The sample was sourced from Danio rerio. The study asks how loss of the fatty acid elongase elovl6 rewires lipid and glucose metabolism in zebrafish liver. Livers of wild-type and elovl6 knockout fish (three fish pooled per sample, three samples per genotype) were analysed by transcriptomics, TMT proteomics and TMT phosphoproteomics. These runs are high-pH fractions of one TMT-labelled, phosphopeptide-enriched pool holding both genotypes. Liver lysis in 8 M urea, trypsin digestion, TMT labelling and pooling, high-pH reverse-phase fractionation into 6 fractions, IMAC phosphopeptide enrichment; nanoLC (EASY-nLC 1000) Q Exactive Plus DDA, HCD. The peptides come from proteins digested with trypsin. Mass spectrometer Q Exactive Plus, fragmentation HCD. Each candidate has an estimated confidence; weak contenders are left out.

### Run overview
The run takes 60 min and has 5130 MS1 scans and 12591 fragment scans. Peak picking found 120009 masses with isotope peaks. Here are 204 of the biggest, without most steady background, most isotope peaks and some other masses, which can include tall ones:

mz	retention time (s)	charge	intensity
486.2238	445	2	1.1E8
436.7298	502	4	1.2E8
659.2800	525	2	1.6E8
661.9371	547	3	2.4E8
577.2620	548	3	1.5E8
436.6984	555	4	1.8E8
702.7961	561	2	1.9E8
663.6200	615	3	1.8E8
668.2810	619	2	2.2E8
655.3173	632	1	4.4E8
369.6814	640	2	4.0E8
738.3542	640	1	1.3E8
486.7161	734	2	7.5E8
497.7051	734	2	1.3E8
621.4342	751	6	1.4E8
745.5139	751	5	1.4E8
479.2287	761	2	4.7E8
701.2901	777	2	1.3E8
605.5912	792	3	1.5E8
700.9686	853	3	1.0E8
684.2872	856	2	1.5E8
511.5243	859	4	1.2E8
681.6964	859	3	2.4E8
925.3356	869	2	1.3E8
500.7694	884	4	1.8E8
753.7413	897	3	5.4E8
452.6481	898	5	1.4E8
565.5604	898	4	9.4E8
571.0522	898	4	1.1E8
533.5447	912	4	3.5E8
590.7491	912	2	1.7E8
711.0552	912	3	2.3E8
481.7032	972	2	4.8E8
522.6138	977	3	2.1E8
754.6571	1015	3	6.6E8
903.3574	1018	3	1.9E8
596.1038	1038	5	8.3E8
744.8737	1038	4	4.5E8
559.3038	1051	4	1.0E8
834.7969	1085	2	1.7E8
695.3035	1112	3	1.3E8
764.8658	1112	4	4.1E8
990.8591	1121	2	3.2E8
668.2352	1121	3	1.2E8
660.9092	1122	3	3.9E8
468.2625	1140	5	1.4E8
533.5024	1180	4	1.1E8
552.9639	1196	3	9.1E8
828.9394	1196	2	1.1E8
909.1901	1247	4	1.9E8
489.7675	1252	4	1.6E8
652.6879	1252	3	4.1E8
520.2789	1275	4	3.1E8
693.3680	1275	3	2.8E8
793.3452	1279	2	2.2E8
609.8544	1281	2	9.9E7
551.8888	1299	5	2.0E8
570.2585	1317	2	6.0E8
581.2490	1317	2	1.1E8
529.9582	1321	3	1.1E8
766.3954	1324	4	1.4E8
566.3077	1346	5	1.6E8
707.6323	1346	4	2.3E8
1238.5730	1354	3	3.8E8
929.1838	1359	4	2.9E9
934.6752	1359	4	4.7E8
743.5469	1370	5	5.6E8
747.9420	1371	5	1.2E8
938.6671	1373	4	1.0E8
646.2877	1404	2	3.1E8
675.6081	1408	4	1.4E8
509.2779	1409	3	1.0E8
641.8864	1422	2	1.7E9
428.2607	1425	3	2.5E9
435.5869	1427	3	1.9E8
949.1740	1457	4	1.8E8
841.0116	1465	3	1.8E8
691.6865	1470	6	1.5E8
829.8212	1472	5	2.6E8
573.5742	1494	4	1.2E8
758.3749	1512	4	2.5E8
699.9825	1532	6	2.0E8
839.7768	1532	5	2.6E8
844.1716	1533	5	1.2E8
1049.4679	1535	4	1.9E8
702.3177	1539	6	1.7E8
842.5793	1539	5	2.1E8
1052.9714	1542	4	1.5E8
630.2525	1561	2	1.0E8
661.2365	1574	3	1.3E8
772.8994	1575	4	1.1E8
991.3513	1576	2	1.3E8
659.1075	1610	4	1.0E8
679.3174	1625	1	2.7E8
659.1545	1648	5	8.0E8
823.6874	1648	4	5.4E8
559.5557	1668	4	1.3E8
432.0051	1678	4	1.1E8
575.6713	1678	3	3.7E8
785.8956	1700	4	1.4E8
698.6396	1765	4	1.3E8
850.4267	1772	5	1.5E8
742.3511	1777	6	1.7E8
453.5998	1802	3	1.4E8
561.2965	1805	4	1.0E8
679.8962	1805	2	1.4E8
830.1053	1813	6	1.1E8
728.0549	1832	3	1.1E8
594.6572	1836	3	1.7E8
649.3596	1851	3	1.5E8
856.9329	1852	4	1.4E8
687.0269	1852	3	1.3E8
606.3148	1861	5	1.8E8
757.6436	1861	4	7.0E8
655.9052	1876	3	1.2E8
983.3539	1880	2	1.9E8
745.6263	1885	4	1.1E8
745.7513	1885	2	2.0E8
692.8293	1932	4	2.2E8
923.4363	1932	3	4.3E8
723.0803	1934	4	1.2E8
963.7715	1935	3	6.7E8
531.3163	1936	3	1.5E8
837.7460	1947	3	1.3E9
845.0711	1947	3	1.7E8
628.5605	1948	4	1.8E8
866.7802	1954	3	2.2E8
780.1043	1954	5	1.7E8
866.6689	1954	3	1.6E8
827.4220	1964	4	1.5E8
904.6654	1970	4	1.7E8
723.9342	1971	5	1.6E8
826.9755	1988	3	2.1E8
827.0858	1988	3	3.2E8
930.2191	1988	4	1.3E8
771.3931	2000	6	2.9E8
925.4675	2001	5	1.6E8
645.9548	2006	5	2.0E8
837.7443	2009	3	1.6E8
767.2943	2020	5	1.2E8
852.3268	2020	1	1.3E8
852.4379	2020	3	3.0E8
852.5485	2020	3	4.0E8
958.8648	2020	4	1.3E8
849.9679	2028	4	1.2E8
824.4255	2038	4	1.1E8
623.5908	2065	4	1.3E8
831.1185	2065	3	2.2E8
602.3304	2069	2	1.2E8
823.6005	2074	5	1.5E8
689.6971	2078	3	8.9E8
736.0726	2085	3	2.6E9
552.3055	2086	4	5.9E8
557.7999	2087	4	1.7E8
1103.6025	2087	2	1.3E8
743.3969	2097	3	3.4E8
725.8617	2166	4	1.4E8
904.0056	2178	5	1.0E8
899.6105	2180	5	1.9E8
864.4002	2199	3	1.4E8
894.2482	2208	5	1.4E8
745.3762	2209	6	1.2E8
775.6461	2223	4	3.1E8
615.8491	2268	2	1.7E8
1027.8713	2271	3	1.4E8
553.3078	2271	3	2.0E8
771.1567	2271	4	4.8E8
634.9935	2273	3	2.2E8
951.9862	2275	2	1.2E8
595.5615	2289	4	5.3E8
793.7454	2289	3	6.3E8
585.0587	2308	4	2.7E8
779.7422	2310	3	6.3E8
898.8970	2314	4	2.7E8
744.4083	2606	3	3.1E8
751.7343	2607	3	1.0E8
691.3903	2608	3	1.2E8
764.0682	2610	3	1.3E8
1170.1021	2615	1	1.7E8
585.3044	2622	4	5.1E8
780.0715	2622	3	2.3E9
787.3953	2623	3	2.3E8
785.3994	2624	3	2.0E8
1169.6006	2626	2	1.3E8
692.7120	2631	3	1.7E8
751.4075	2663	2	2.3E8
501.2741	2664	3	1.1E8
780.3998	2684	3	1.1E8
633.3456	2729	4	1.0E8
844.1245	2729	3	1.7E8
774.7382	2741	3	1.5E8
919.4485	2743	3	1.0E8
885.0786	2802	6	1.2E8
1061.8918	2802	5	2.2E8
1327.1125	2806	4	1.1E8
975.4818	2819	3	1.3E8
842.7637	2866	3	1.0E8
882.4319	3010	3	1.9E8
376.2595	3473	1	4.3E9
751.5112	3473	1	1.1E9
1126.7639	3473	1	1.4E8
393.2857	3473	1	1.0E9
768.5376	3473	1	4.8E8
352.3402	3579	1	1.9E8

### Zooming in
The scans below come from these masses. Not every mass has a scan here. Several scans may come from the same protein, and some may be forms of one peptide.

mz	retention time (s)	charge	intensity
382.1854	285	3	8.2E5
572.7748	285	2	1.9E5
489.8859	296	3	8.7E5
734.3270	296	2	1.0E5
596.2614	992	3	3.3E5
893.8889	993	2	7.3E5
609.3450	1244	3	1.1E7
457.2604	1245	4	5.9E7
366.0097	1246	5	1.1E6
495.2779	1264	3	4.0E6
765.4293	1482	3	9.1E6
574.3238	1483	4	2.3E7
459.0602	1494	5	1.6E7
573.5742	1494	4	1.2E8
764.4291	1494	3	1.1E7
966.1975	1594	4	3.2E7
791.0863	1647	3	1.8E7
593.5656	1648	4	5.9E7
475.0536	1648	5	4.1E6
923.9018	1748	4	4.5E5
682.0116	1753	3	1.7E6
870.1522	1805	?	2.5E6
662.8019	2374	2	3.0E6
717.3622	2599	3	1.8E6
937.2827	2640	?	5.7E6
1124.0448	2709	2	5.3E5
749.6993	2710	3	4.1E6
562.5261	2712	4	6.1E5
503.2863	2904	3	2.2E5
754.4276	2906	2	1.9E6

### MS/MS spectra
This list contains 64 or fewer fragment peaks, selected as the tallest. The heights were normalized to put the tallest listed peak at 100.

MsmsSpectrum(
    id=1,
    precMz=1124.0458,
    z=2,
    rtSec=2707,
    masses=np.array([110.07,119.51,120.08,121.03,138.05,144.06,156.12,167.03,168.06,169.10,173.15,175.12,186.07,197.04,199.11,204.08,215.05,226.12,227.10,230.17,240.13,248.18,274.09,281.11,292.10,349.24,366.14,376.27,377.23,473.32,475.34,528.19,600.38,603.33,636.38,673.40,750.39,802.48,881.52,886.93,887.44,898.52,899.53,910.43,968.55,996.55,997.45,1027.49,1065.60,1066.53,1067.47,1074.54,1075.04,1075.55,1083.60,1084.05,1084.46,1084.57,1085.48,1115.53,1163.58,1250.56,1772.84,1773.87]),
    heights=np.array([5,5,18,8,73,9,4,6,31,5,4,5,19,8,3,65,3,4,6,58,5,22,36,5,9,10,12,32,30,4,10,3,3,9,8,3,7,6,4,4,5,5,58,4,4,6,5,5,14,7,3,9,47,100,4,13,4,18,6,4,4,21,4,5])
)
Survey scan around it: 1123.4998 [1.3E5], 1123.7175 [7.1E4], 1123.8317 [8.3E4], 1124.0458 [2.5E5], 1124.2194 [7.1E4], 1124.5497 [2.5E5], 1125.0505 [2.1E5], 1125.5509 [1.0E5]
Proposed peptide: (+229.16)-FPEFC(+57.02)SSPS(+79.97)PPTEVK(+229.16)
Conf.: near certain, 98%
Source protein: Integrator complex subunit 3 (ints3, Q1LXC9)
Peak labels:
376.27 → y1
475.34 → y2
802.48 → y5
899.53 → y6
1066.53 → y7
1163.58 → y8
377.23 → b1
603.33 → b3
750.39 → b4
910.43 → b5
997.45 → b6
881.52 → y6-18
968.55 → y7-98
1065.60 → y8-98
1772.84 → y14-98
886.93 → y14-98^2
1250.56 → b9-98
349.24 → a1
1075.04 → prec-98^2
120.08 → imm(F)
230.17 → whole tag
887.44 → y14-98^2 13C
1075.55 → prec-98^2 13C

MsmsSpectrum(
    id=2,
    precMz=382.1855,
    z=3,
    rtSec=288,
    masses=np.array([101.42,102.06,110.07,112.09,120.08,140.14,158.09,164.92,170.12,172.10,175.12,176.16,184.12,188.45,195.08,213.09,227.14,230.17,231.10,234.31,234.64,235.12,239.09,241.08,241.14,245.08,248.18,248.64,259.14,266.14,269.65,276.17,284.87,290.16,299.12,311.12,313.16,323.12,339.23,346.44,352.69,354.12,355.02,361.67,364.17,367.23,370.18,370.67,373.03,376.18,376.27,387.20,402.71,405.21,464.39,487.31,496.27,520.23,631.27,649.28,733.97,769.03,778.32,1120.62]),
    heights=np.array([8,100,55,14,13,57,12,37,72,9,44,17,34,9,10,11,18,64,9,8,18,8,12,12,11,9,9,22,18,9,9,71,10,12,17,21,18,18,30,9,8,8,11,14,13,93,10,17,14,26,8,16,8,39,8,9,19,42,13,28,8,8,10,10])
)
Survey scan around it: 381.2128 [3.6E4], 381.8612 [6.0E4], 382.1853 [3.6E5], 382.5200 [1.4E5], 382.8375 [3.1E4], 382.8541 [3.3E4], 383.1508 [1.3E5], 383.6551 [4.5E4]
Proposed peptide: (+229.16)-HEEDETR
Conf.: near certain, 99%
Source protein: Serine/arginine-rich splicing factor 12 isoform X1 (srsf10a, A0AC58HIA3)
Peak labels:
175.12 → y1
276.17 → y2
405.21 → y3
520.23 → y4
649.28 → y5
778.32 → y6
367.23 → b1
184.12 → b1^2
496.27 → b2
248.64 → b2^2
313.16 → b3^2
370.67 → b4^2
158.09 → y1-17
259.14 → y2-17
387.20 → y3-18
631.27 → y5-18
361.67 → b4-18^2
339.23 → a1
376.18 → prec-18^3
213.09 → ET-18 internal
231.10 → ET internal
245.08 → ED internal
102.06 → imm(E)
110.07 → imm(H)
112.09 → imm(R-17)
230.17 → whole tag

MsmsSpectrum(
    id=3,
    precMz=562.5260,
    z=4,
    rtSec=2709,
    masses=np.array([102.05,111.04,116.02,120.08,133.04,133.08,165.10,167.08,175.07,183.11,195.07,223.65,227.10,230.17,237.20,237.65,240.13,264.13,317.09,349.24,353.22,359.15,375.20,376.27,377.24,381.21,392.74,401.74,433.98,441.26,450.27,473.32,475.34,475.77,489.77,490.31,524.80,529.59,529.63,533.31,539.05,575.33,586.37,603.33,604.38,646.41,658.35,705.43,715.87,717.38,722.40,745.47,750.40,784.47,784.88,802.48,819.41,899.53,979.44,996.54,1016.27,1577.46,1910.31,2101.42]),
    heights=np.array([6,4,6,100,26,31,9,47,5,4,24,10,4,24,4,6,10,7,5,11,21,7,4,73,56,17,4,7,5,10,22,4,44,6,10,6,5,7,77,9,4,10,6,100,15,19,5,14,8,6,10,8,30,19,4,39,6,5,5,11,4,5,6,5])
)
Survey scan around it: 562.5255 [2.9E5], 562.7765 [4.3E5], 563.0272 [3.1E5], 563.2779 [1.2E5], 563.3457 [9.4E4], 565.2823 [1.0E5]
The same neutral mass as scan 1, at another charge and at about the same time. Shared peaks include scan 1's b1, b3, b4, y1, y2, y5 and y6.
Proposed peptide: (+229.16)-FPEFC(+57.02)SSPS(+79.97)PPTEVK(+229.16)
Conf.: likely, 75%
Alternatives: (+229.16)-FPEFC(+57.02)SS(+79.97)PSPPTEVK(+229.16) (long shot, 15%); (+229.16)-FPEFC(+57.02)S(+79.97)SPSPPTEVK(+229.16) (long shot, 5%)
The site of the modification is ambiguous.
Source protein: Integrator complex subunit 3 (ints3, Q1LXC9)
Peak labels for the leading candidate:
376.27 → y1
475.34 → y2
604.38 → y3
705.43 → y4
353.22 → y4^2
802.48 → y5
401.74 → y5^2
899.53 → y6
450.27 → y6^2
377.24 → b1
603.33 → b3
750.40 → b4
586.37 → y3-18
784.47 → y5-18
392.74 → y5-18^2
441.26 → y6-18^2
533.31 → y8-98^2
979.44 → b6-18
349.24 → a1
575.33 → a3
722.40 → a4
175.07 → SS internal
227.10 → PE internal
102.05 → imm(E)
120.08 → imm(F)
133.04 → imm(C(cam))
230.17 → whole tag

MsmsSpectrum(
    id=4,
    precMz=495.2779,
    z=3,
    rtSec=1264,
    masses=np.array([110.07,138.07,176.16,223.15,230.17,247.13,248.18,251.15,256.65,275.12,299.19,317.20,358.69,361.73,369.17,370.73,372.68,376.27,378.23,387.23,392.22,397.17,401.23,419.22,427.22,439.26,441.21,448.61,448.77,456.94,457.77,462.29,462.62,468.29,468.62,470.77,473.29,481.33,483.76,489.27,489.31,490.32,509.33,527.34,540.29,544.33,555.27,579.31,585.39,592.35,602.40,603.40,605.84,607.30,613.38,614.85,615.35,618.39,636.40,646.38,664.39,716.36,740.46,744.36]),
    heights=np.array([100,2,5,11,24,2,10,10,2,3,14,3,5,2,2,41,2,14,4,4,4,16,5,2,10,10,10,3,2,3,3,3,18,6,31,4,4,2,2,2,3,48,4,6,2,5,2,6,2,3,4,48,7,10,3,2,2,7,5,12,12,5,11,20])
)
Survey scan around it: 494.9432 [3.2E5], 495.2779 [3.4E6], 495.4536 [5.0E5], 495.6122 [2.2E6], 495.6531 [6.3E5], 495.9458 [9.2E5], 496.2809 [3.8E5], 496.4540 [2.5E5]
Proposed peptide: (+229.16)-S(+79.97)PLHHLNK(+229.16)
Conf.: near certain, 99%
Source protein: Uncharacterized protein si:ch211-195b21.5 (si:ch211-195b21.5, A0A8M1QKS5)
Peak labels:
376.27 → y1
490.32 → y2
603.40 → y3
740.46 → y4
370.73 → y4^2
439.26 → y5^2
544.33 → y7^2
397.17 → b1
607.30 → b3
744.36 → b4
372.68 → b4^2
441.21 → b5^2
473.29 → y2-17
585.39 → y3-18
509.33 → b3-98
646.38 → b4-98
392.22 → b5-98^2
448.77 → b6-98^2
369.17 → a1
579.31 → a3
716.36 → a4
462.62 → prec-98^3
489.27 → prec-18^3
223.15 → LH-28 internal
247.13 → HH-28 internal
251.15 → LH internal
275.12 → HH internal
110.07 → imm(H)
230.17 → whole tag

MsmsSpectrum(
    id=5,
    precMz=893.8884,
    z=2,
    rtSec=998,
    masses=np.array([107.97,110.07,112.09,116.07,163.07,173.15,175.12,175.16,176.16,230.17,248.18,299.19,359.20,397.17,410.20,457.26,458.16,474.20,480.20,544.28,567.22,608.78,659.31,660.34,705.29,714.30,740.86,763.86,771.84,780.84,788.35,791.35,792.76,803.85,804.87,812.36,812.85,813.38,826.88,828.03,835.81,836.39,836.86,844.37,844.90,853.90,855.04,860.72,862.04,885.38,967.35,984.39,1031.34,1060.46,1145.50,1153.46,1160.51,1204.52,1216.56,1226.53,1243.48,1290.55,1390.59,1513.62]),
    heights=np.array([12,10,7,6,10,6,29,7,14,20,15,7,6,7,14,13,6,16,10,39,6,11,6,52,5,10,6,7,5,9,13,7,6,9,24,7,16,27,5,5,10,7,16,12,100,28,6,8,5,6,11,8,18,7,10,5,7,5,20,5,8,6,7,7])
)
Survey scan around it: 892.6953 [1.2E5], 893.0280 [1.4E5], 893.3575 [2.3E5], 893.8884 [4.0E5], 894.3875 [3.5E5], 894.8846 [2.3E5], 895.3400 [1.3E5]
Proposed peptide: (+229.16)-S(+79.97)TESVADEDGQPSR
Conf.: near certain, 99%
Source protein: non-specific serine/threonine protein kinase (mast3a, A0A8M9PPY9)
Peak labels:
175.12 → y1
359.20 → y3
544.28 → y5
659.31 → y6
788.35 → y7
1160.51 → y11
1390.59 → y13
397.17 → b1
1243.48 → b9
480.20 → b2-18
1145.50 → b9-98
844.90 → prec-98^2
885.38 → prec-17^2
112.09 → imm(R-17)
230.17 → whole tag

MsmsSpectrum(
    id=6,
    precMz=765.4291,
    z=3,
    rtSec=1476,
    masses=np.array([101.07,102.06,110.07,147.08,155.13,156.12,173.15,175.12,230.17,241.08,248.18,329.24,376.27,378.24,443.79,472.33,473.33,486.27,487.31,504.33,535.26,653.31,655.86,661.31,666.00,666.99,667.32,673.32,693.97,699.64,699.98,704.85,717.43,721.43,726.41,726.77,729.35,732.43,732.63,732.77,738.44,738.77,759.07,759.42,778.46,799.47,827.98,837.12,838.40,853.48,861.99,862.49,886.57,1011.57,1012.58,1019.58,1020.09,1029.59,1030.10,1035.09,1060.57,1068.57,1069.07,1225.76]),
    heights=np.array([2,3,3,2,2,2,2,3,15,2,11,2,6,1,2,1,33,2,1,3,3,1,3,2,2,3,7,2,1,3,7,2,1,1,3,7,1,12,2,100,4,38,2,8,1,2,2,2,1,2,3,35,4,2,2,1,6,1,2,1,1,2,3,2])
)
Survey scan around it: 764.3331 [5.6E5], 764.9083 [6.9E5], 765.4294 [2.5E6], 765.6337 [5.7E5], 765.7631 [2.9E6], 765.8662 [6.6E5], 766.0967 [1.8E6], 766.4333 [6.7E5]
Proposed peptide: (+229.16)-VK(+229.16)AEPLESERGS(+79.97)PK(+229.16)
Conf.: near certain, 99%
Source protein: Krueppel-like factor 12b isoform X1 (klf12b, A0AC58GCU6)
Peak labels:
376.27 → y1
473.33 → y2
535.26 → y7^2
704.85 → y10^2
329.24 → b1
886.57 → b4
443.79 → b4^2
1225.76 → b7
799.47 → b10^2
827.98 → b11^2
378.24 → y5-98^2
486.27 → y7-98^2
655.86 → y10-98^2
862.49 → b12-98^2
732.77 → prec-98^3
759.42 → prec-18^3
102.06 → imm(E)
230.17 → whole tag

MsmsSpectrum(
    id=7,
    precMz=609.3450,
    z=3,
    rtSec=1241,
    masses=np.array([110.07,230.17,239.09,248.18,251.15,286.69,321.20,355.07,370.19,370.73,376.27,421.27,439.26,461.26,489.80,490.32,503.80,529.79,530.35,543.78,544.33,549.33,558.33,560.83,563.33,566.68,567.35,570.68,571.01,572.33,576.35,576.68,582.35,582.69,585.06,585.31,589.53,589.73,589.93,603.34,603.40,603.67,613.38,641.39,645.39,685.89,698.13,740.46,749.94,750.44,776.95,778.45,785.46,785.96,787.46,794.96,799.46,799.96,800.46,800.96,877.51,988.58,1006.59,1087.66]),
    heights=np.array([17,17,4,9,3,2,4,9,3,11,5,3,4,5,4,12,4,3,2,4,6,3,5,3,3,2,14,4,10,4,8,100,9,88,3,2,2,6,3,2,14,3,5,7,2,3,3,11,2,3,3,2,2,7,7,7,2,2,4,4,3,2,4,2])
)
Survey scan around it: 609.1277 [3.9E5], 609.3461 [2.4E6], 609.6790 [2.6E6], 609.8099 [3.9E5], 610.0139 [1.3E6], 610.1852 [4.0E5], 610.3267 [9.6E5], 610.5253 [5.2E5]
Against scan 4, the neutral mass is about 342.20 Da heavier. The peaks in common include scan 4's y1, y2, y3, y4, y4^2, y5^2 and y7^2. Moved by the same mass, divided by the ion's charge: scan 4's b4^2 to 543.78 (b7^2 here).
Proposed peptide: (+229.16)-SVRS(+79.97)PLHHLNK(+229.16)
Conf.: very likely, 90%
Alternatives: (+229.16)-S(+79.97)VRSPLHHLNK(+229.16) (long shot, 5%)
The site of the modification is ambiguous.
Source protein: Uncharacterized protein si:ch211-195b21.5 (si:ch211-195b21.5, A0A8M1QKS5)
Peak labels for the leading candidate:
376.27 → y1
490.32 → y2
603.40 → y3
740.46 → y4
370.73 → y4^2
877.51 → y5
439.26 → y5^2
1087.66 → y7
544.33 → y7^2
286.69 → b3^2
370.19 → b4^2
543.78 → b7^2
641.39 → b4-98
321.20 → b4-98^2
988.58 → b7-98
563.33 → b8-98^2
576.68 → prec-98^3
603.34 → prec-18^3
603.67 → prec-17^3
251.15 → LH internal
110.07 → imm(H)
230.17 → whole tag

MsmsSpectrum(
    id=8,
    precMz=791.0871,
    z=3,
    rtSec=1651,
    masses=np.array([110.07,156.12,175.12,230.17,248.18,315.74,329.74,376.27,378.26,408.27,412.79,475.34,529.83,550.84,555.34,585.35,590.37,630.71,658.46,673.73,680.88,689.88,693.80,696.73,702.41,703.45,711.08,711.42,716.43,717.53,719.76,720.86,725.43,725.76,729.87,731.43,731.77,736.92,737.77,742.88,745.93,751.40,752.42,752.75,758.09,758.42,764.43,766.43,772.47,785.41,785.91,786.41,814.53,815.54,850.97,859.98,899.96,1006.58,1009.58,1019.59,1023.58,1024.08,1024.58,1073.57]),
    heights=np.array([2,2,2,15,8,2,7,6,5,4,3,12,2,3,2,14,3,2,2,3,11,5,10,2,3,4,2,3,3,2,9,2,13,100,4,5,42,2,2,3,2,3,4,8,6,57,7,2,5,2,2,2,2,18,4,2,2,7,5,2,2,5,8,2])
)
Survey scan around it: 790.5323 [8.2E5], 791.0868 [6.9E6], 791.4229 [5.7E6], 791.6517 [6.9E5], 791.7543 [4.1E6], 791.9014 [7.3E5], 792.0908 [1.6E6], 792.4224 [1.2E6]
Proposed peptide: (+229.16)-IK(+229.16)DERS(+79.97)PHS(+79.97)LDVK(+229.16)
Conf.: near certain, 99%
Source protein: Uncharacterized protein si:ch211-195b21.5 (si:ch211-195b21.5, A0A8M1QKS5)
Peak labels:
376.27 → y1
475.34 → y2
590.37 → y3
703.45 → y4
815.54 → b3
408.27 → b3^2
550.84 → b5^2
751.40 → b8^2
772.47 → y5-98
1006.58 → y7-98
729.87 → y10-98^2
585.35 → b6-98^2
702.41 → b8-98^2
742.88 → b8-17^2
785.91 → b9-98^2
899.96 → b11-98^2
758.42 → prec-98^3
785.41 → prec-17^3
110.07 → imm(H)
230.17 → whole tag
786.41 → b9-98^2 13C

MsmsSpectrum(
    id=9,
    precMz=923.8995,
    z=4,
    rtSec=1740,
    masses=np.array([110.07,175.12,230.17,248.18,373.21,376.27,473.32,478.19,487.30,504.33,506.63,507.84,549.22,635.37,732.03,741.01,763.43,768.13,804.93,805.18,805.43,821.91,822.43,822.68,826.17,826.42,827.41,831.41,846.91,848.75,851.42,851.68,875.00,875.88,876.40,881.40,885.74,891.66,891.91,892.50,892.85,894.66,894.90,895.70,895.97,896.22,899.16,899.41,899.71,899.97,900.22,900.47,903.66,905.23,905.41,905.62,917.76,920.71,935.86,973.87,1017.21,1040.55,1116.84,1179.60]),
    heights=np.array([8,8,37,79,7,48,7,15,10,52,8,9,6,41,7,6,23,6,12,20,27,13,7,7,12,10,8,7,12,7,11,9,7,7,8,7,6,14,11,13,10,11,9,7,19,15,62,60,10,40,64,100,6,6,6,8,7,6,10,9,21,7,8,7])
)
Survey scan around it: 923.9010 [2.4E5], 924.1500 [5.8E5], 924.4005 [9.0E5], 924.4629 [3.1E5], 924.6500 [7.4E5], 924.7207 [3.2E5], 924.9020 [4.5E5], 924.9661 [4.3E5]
Proposed peptide: unidentified

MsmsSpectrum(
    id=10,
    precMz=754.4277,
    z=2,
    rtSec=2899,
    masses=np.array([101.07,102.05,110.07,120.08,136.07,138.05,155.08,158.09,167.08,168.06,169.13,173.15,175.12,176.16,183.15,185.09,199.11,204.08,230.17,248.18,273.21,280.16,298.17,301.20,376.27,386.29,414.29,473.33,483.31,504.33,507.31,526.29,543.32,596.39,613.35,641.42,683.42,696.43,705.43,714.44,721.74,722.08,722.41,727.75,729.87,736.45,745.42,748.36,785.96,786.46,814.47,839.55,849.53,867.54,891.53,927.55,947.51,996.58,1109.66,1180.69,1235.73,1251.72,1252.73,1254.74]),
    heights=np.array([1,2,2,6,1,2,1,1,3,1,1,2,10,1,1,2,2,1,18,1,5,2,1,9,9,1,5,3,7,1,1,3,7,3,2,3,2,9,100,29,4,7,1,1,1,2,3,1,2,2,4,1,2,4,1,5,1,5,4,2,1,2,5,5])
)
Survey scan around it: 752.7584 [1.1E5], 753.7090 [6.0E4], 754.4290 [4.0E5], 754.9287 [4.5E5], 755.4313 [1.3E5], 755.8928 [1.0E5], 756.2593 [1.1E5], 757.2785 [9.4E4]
Proposed peptide: (+229.16)-ALS(+79.97)LGTIPSLAR
Conf.: near certain, 99%
Source protein: Transmembrane protein 201 (tmem201, A4IG66)
Peak labels:
175.12 → y1
543.32 → y5
814.47 → y8
927.55 → y9
301.20 → b1
414.29 → b2
158.09 → y1-17
526.29 → y5-17
996.58 → y10-98
1109.66 → y11-98
483.31 → b3-98
596.39 → b4-98
867.54 → b7-98
947.51 → b7-18
273.21 → a1
386.29 → a2
705.43 → prec-98^2
745.42 → prec-18^2
167.08 → PS-18 internal
185.09 → PS internal
280.16 → IPS-18 internal
298.17 → IPS internal
230.17 → whole tag

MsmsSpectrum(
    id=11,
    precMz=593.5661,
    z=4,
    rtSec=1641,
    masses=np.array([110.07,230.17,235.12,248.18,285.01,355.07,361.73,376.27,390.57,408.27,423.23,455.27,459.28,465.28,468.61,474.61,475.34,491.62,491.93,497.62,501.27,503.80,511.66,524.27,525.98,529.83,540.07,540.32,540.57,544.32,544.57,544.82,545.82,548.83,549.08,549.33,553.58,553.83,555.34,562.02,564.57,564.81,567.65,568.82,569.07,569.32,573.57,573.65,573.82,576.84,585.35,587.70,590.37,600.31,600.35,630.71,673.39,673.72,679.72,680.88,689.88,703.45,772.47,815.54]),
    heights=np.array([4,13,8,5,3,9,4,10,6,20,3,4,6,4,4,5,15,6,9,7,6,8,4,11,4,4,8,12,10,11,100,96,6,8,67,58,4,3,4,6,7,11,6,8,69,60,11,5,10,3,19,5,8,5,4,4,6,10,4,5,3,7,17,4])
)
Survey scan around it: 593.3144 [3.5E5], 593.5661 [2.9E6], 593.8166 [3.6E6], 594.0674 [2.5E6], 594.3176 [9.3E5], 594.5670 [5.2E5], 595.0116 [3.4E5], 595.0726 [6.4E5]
The same neutral mass as scan 8, at another charge and at about the same time. Shared peaks include that scan's b3, b3^2, y1, y2, y3 and y4.
Proposed peptide: (+229.16)-IK(+229.16)DERS(+79.97)PHS(+79.97)LDVK(+229.16)
Conf.: near certain, 99%
Source protein: Uncharacterized protein si:ch211-195b21.5 (si:ch211-195b21.5, A0A8M1QKS5)
Peak labels:
376.27 → y1
475.34 → y2
590.37 → y3
703.45 → y4
815.54 → b3
408.27 → b3^2
423.23 → b6^3
501.27 → b8^3
772.47 → y5-98
455.27 → y6-98^2
503.80 → y7-98^2
585.35 → b6-98^2
569.07 → prec-98^4
110.07 → imm(H)
230.17 → whole tag
569.32 → prec-98^4 13C

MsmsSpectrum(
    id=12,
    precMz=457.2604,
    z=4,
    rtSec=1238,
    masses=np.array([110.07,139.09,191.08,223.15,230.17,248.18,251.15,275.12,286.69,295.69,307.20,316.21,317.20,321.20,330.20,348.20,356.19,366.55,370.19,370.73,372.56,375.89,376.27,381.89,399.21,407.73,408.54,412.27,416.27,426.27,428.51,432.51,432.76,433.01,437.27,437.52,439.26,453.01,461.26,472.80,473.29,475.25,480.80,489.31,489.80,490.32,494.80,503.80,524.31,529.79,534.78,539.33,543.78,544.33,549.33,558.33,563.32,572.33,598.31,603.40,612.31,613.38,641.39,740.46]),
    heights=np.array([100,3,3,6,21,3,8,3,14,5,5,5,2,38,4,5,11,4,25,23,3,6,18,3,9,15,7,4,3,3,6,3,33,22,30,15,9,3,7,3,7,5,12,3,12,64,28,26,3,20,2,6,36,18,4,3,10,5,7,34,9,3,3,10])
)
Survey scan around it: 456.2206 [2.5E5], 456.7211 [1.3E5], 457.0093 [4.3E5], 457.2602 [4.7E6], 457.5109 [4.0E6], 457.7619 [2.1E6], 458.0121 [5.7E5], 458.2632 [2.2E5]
The same neutral mass as scan 7, in a different charge state and at about the same time. The peaks in common include that scan's b7^2, y1, y2, y3, y4, y4^2, y5^2 and y7^2.
Proposed peptide: (+229.16)-SVRS(+79.97)PLHHLNK(+229.16)
Conf.: near certain, 99%
Source protein: Uncharacterized protein si:ch211-195b21.5 (si:ch211-195b21.5, A0A8M1QKS5)
Peak labels:
376.27 → y1
490.32 → y2
603.40 → y3
740.46 → y4
370.73 → y4^2
439.26 → y5^2
544.33 → y7^2
317.20 → b1
416.27 → b2
286.69 → b3^2
370.19 → b4^2
475.25 → b6^2
543.78 → b7^2
612.31 → b8^2
408.54 → b8^3
473.29 → y2-17
641.39 → b4-98
321.20 → b4-98^2
426.27 → b6-98^2
494.80 → b7-98^2
534.78 → b7-18^2
563.32 → b8-98^2
432.76 → prec-98^4
453.01 → prec-17^4
223.15 → LH-28 internal
251.15 → LH internal
275.12 → HH internal
348.20 → PLH internal
110.07 → imm(H)
230.17 → whole tag
433.01 → prec-98^4 13C

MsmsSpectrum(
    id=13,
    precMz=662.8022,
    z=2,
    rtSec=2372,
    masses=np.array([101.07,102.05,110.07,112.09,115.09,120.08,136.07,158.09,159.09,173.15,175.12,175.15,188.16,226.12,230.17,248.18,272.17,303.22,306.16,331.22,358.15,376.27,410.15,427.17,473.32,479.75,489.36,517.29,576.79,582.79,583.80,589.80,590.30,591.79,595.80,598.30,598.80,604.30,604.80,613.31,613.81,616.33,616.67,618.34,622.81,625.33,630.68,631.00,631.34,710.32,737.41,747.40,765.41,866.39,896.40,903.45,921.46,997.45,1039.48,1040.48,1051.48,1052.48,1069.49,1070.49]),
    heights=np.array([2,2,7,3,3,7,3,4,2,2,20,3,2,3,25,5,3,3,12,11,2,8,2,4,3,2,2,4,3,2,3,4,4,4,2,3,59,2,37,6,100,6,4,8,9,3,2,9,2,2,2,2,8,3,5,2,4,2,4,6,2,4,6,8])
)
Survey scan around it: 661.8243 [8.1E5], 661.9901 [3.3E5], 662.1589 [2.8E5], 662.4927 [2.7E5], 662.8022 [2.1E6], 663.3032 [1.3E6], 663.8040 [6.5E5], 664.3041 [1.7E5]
Proposed peptide: (+229.16)-TWTFSS(+79.97)MR
Conf.: very likely, 85%
Alternatives: (+229.16)-TWTFS(+79.97)SMR (long shot, 15%)
The site of the modification is ambiguous.
Source protein: DENN/MADD domain containing 2Da isoform X1 (dennd2da, A0AC58G895)
Peak labels for the leading candidate:
175.12 → y1
306.16 → y2
331.22 → b1
517.29 → b2
618.34 → b3
765.41 → b4
158.09 → y1-17
710.32 → y6-98
896.40 → y7-98
747.40 → b4-18
921.46 → b6-98
303.22 → a1
737.41 → a4
613.81 → prec-98^2
112.09 → imm(R-17)
120.08 → imm(F)
159.09 → imm(W)
230.17 → whole tag

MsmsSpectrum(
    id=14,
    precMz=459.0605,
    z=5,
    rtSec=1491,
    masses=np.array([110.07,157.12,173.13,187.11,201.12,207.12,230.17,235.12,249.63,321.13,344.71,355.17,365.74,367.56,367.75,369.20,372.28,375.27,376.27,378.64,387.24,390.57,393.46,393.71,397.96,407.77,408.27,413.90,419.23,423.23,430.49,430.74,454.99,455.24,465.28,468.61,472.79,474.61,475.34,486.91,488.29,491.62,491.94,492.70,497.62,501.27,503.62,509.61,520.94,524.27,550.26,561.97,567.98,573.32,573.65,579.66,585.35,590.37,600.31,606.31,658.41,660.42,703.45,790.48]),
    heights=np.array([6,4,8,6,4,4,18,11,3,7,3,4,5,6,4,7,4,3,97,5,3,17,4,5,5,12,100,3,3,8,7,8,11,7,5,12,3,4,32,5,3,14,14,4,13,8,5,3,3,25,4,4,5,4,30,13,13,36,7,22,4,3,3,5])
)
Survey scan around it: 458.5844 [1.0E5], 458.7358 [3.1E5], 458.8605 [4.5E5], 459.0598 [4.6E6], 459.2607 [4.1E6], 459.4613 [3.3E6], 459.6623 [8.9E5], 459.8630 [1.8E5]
Relative to scan 11, this peptide measures about 79.97 Da lighter. The peaks in common include that scan's b3^2, b6^3, b8^3, y1, y2, y3 and y4.
Proposed peptide: (+229.16)-IK(+229.16)DERS(+79.97)PHSLDVK(+229.16)
Conf.: near certain, 99%
Source protein: Uncharacterized protein si:ch211-195b21.5 (si:ch211-195b21.5, A0A8M1QKS5)
Peak labels:
376.27 → y1
475.34 → y2
590.37 → y3
703.45 → y4
790.48 → y5
408.27 → b3^2
472.79 → b4^2
367.56 → b5^3
423.23 → b6^3
501.27 → b8^3
606.31 → b11^3
585.35 → b6-98^2
173.13 → SL-28 internal
201.12 → SL internal
207.12 → PH-28 internal
235.12 → PH internal
550.26 → PHSLD internal
110.07 → imm(H)
230.17 → whole tag

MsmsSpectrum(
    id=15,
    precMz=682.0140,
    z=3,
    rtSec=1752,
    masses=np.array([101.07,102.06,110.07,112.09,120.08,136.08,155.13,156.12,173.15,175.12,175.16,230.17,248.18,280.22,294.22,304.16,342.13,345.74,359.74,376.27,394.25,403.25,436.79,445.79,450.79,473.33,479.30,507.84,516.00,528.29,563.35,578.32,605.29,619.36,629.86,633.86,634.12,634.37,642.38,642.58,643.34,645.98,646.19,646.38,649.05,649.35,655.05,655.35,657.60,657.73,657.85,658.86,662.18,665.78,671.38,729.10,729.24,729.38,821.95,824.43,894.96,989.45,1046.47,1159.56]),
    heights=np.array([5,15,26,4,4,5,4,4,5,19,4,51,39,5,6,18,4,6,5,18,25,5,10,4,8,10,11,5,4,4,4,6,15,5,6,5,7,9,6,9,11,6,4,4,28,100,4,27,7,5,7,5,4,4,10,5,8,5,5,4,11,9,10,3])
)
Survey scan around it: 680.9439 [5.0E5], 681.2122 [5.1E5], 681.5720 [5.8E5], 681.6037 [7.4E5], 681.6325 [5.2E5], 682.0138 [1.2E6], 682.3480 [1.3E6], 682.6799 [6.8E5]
Proposed peptide: (+229.16)-K(+229.16)MS(+79.97)IGPATDATEER
Conf.: near certain, 99%
Source protein: Kinase D-interacting substrate of 220 kDa (kidins220a, A0A8M3AUG3)
Peak labels:
175.12 → y1
304.16 → y2
605.29 → y5
989.45 → y9
1046.47 → y10
1159.56 → y11
294.22 → b1^2
359.74 → b2^2
528.29 → b5^2
394.25 → b3-98^2
450.79 → b4-98^2
479.30 → b5-98^2
563.35 → b7-98^2
671.38 → b9-98^2
821.95 → b12-98^2
649.35 → prec-98^3
102.06 → imm(E)
112.09 → imm(R-17)
230.17 → whole tag

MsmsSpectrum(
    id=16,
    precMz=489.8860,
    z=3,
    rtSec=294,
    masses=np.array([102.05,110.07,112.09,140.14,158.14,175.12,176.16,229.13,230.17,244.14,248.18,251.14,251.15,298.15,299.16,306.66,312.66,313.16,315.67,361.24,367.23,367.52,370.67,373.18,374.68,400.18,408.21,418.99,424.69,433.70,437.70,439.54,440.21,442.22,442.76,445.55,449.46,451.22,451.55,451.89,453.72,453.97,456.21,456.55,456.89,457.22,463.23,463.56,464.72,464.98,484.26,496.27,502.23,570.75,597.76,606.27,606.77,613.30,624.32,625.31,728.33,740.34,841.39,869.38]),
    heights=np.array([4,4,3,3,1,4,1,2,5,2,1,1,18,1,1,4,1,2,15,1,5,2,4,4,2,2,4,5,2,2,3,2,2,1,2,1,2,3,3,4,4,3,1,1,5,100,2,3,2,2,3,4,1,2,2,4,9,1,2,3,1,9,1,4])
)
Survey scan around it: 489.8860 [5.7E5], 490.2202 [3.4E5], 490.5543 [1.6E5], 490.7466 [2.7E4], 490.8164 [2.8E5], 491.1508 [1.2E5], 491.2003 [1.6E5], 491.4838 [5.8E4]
Relative to scan 2, the neutral mass is about 323.10 Da heavier. Recurring here: scan 2's b1, b2, b3^2, b4^2 and y1.
Proposed peptide: (+229.16)-HEEDETRS(+79.97)R
Conf.: very likely, 85%
Alternatives: (+229.16)-HEEDET(+79.97)RSR (long shot, 15%)
The site of the modification is ambiguous.
Source protein: Serine/arginine-rich splicing factor 12 isoform X1 (srsf10a, A0AC58HIA3)
Peak labels for the leading candidate:
175.12 → y1
367.23 → b1
496.27 → b2
625.31 → b3
313.16 → b3^2
740.34 → b4
370.67 → b4^2
869.38 → b5
244.14 → y2-98
251.15 → y4-98^2
315.67 → y5-98^2
373.18 → y6-98^2
437.70 → y7-98^2
502.23 → y8-98^2
841.39 → a5
457.22 → prec-98^3
102.05 → imm(E)
110.07 → imm(H)
112.09 → imm(R-17)
230.17 → whole tag

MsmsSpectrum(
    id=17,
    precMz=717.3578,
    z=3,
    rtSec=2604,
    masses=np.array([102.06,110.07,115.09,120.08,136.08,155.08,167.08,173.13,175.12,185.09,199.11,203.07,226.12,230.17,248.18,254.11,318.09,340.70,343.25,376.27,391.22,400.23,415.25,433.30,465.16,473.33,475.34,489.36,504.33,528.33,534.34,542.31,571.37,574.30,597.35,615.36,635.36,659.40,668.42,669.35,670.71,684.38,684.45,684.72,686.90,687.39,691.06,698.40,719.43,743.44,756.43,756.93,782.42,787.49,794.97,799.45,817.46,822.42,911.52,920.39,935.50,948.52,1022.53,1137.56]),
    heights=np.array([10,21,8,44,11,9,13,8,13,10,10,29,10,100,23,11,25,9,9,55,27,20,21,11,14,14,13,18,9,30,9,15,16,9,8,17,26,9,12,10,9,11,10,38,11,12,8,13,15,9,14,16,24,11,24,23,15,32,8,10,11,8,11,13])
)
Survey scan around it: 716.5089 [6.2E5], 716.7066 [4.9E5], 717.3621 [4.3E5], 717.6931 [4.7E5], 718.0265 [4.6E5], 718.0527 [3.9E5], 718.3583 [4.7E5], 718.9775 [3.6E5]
Proposed peptide: no peptide assigned

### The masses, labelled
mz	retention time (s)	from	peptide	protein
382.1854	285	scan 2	(+229.16)-HEEDETR	srsf10a
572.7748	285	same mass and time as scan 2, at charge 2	(+229.16)-HEEDETR	srsf10a
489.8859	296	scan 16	(+229.16)-HEEDETRS(+79.97)R (site uncertain)	srsf10a
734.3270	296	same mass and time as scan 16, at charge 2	(+229.16)-HEEDETRS(+79.97)R (site uncertain)	srsf10a
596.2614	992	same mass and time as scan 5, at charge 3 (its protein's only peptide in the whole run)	(+229.16)-S(+79.97)TESVADEDGQPSR	mast3a (rests on one peptide)
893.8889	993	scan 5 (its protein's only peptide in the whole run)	(+229.16)-S(+79.97)TESVADEDGQPSR	mast3a (rests on one peptide)
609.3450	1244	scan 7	(+229.16)-SVRS(+79.97)PLHHLNK(+229.16) (site uncertain)	si:ch211-195b21.5
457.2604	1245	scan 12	(+229.16)-SVRS(+79.97)PLHHLNK(+229.16)	si:ch211-195b21.5
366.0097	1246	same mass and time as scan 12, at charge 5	(+229.16)-SVRS(+79.97)PLHHLNK(+229.16)	si:ch211-195b21.5
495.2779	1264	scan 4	(+229.16)-S(+79.97)PLHHLNK(+229.16)	si:ch211-195b21.5
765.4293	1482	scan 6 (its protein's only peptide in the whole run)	(+229.16)-VK(+229.16)AEPLESERGS(+79.97)PK(+229.16)	klf12b (rests on one peptide)
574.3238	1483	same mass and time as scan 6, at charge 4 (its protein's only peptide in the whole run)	(+229.16)-VK(+229.16)AEPLESERGS(+79.97)PK(+229.16)	klf12b (rests on one peptide)
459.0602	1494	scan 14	(+229.16)-IK(+229.16)DERS(+79.97)PHSLDVK(+229.16)	si:ch211-195b21.5
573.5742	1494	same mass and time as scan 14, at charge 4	(+229.16)-IK(+229.16)DERS(+79.97)PHSLDVK(+229.16)	si:ch211-195b21.5
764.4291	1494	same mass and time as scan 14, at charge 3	(+229.16)-IK(+229.16)DERS(+79.97)PHSLDVK(+229.16)	si:ch211-195b21.5
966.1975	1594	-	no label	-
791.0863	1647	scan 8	(+229.16)-IK(+229.16)DERS(+79.97)PHS(+79.97)LDVK(+229.16)	si:ch211-195b21.5
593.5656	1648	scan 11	(+229.16)-IK(+229.16)DERS(+79.97)PHS(+79.97)LDVK(+229.16)	si:ch211-195b21.5
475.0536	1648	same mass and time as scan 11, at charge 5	(+229.16)-IK(+229.16)DERS(+79.97)PHS(+79.97)LDVK(+229.16)	si:ch211-195b21.5
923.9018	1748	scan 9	no label	-
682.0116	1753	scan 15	(+229.16)-K(+229.16)MS(+79.97)IGPATDATEER	kidins220a
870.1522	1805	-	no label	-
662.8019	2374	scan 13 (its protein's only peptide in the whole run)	(+229.16)-TWTFSS(+79.97)MR (site uncertain)	dennd2da (rests on one peptide)
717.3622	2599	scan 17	no label	-
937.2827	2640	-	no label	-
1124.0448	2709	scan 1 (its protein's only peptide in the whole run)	(+229.16)-FPEFC(+57.02)SSPS(+79.97)PPTEVK(+229.16)	ints3 (rests on one peptide)
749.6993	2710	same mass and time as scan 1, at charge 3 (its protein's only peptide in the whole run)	(+229.16)-FPEFC(+57.02)SSPS(+79.97)PPTEVK(+229.16)	ints3 (rests on one peptide)
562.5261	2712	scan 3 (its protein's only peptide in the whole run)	(+229.16)-FPEFC(+57.02)SSPS(+79.97)PPTEVK(+229.16) (site uncertain)	ints3 (rests on one peptide)
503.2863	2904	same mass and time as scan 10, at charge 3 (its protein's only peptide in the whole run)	(+229.16)-ALS(+79.97)LGTIPSLAR	tmem201 (rests on one peptide)
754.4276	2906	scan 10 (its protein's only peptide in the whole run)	(+229.16)-ALS(+79.97)LGTIPSLAR	tmem201 (rests on one peptide)

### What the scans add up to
- Scans 2 and 16: 2 peptides of Serine/arginine-rich splicing factor 12 isoform X1 (srsf10a, A0AC58HIA3). These scans cover residues 205-213 of its 227 residues.
- Scans 4, 7, 8, 11, 12 and 14: 3 peptides of Uncharacterized protein si:ch211-195b21.5 (si:ch211-195b21.5, A0A8M1QKS5). These scans cover residues 398-408 and 645-657 of its 729 residues.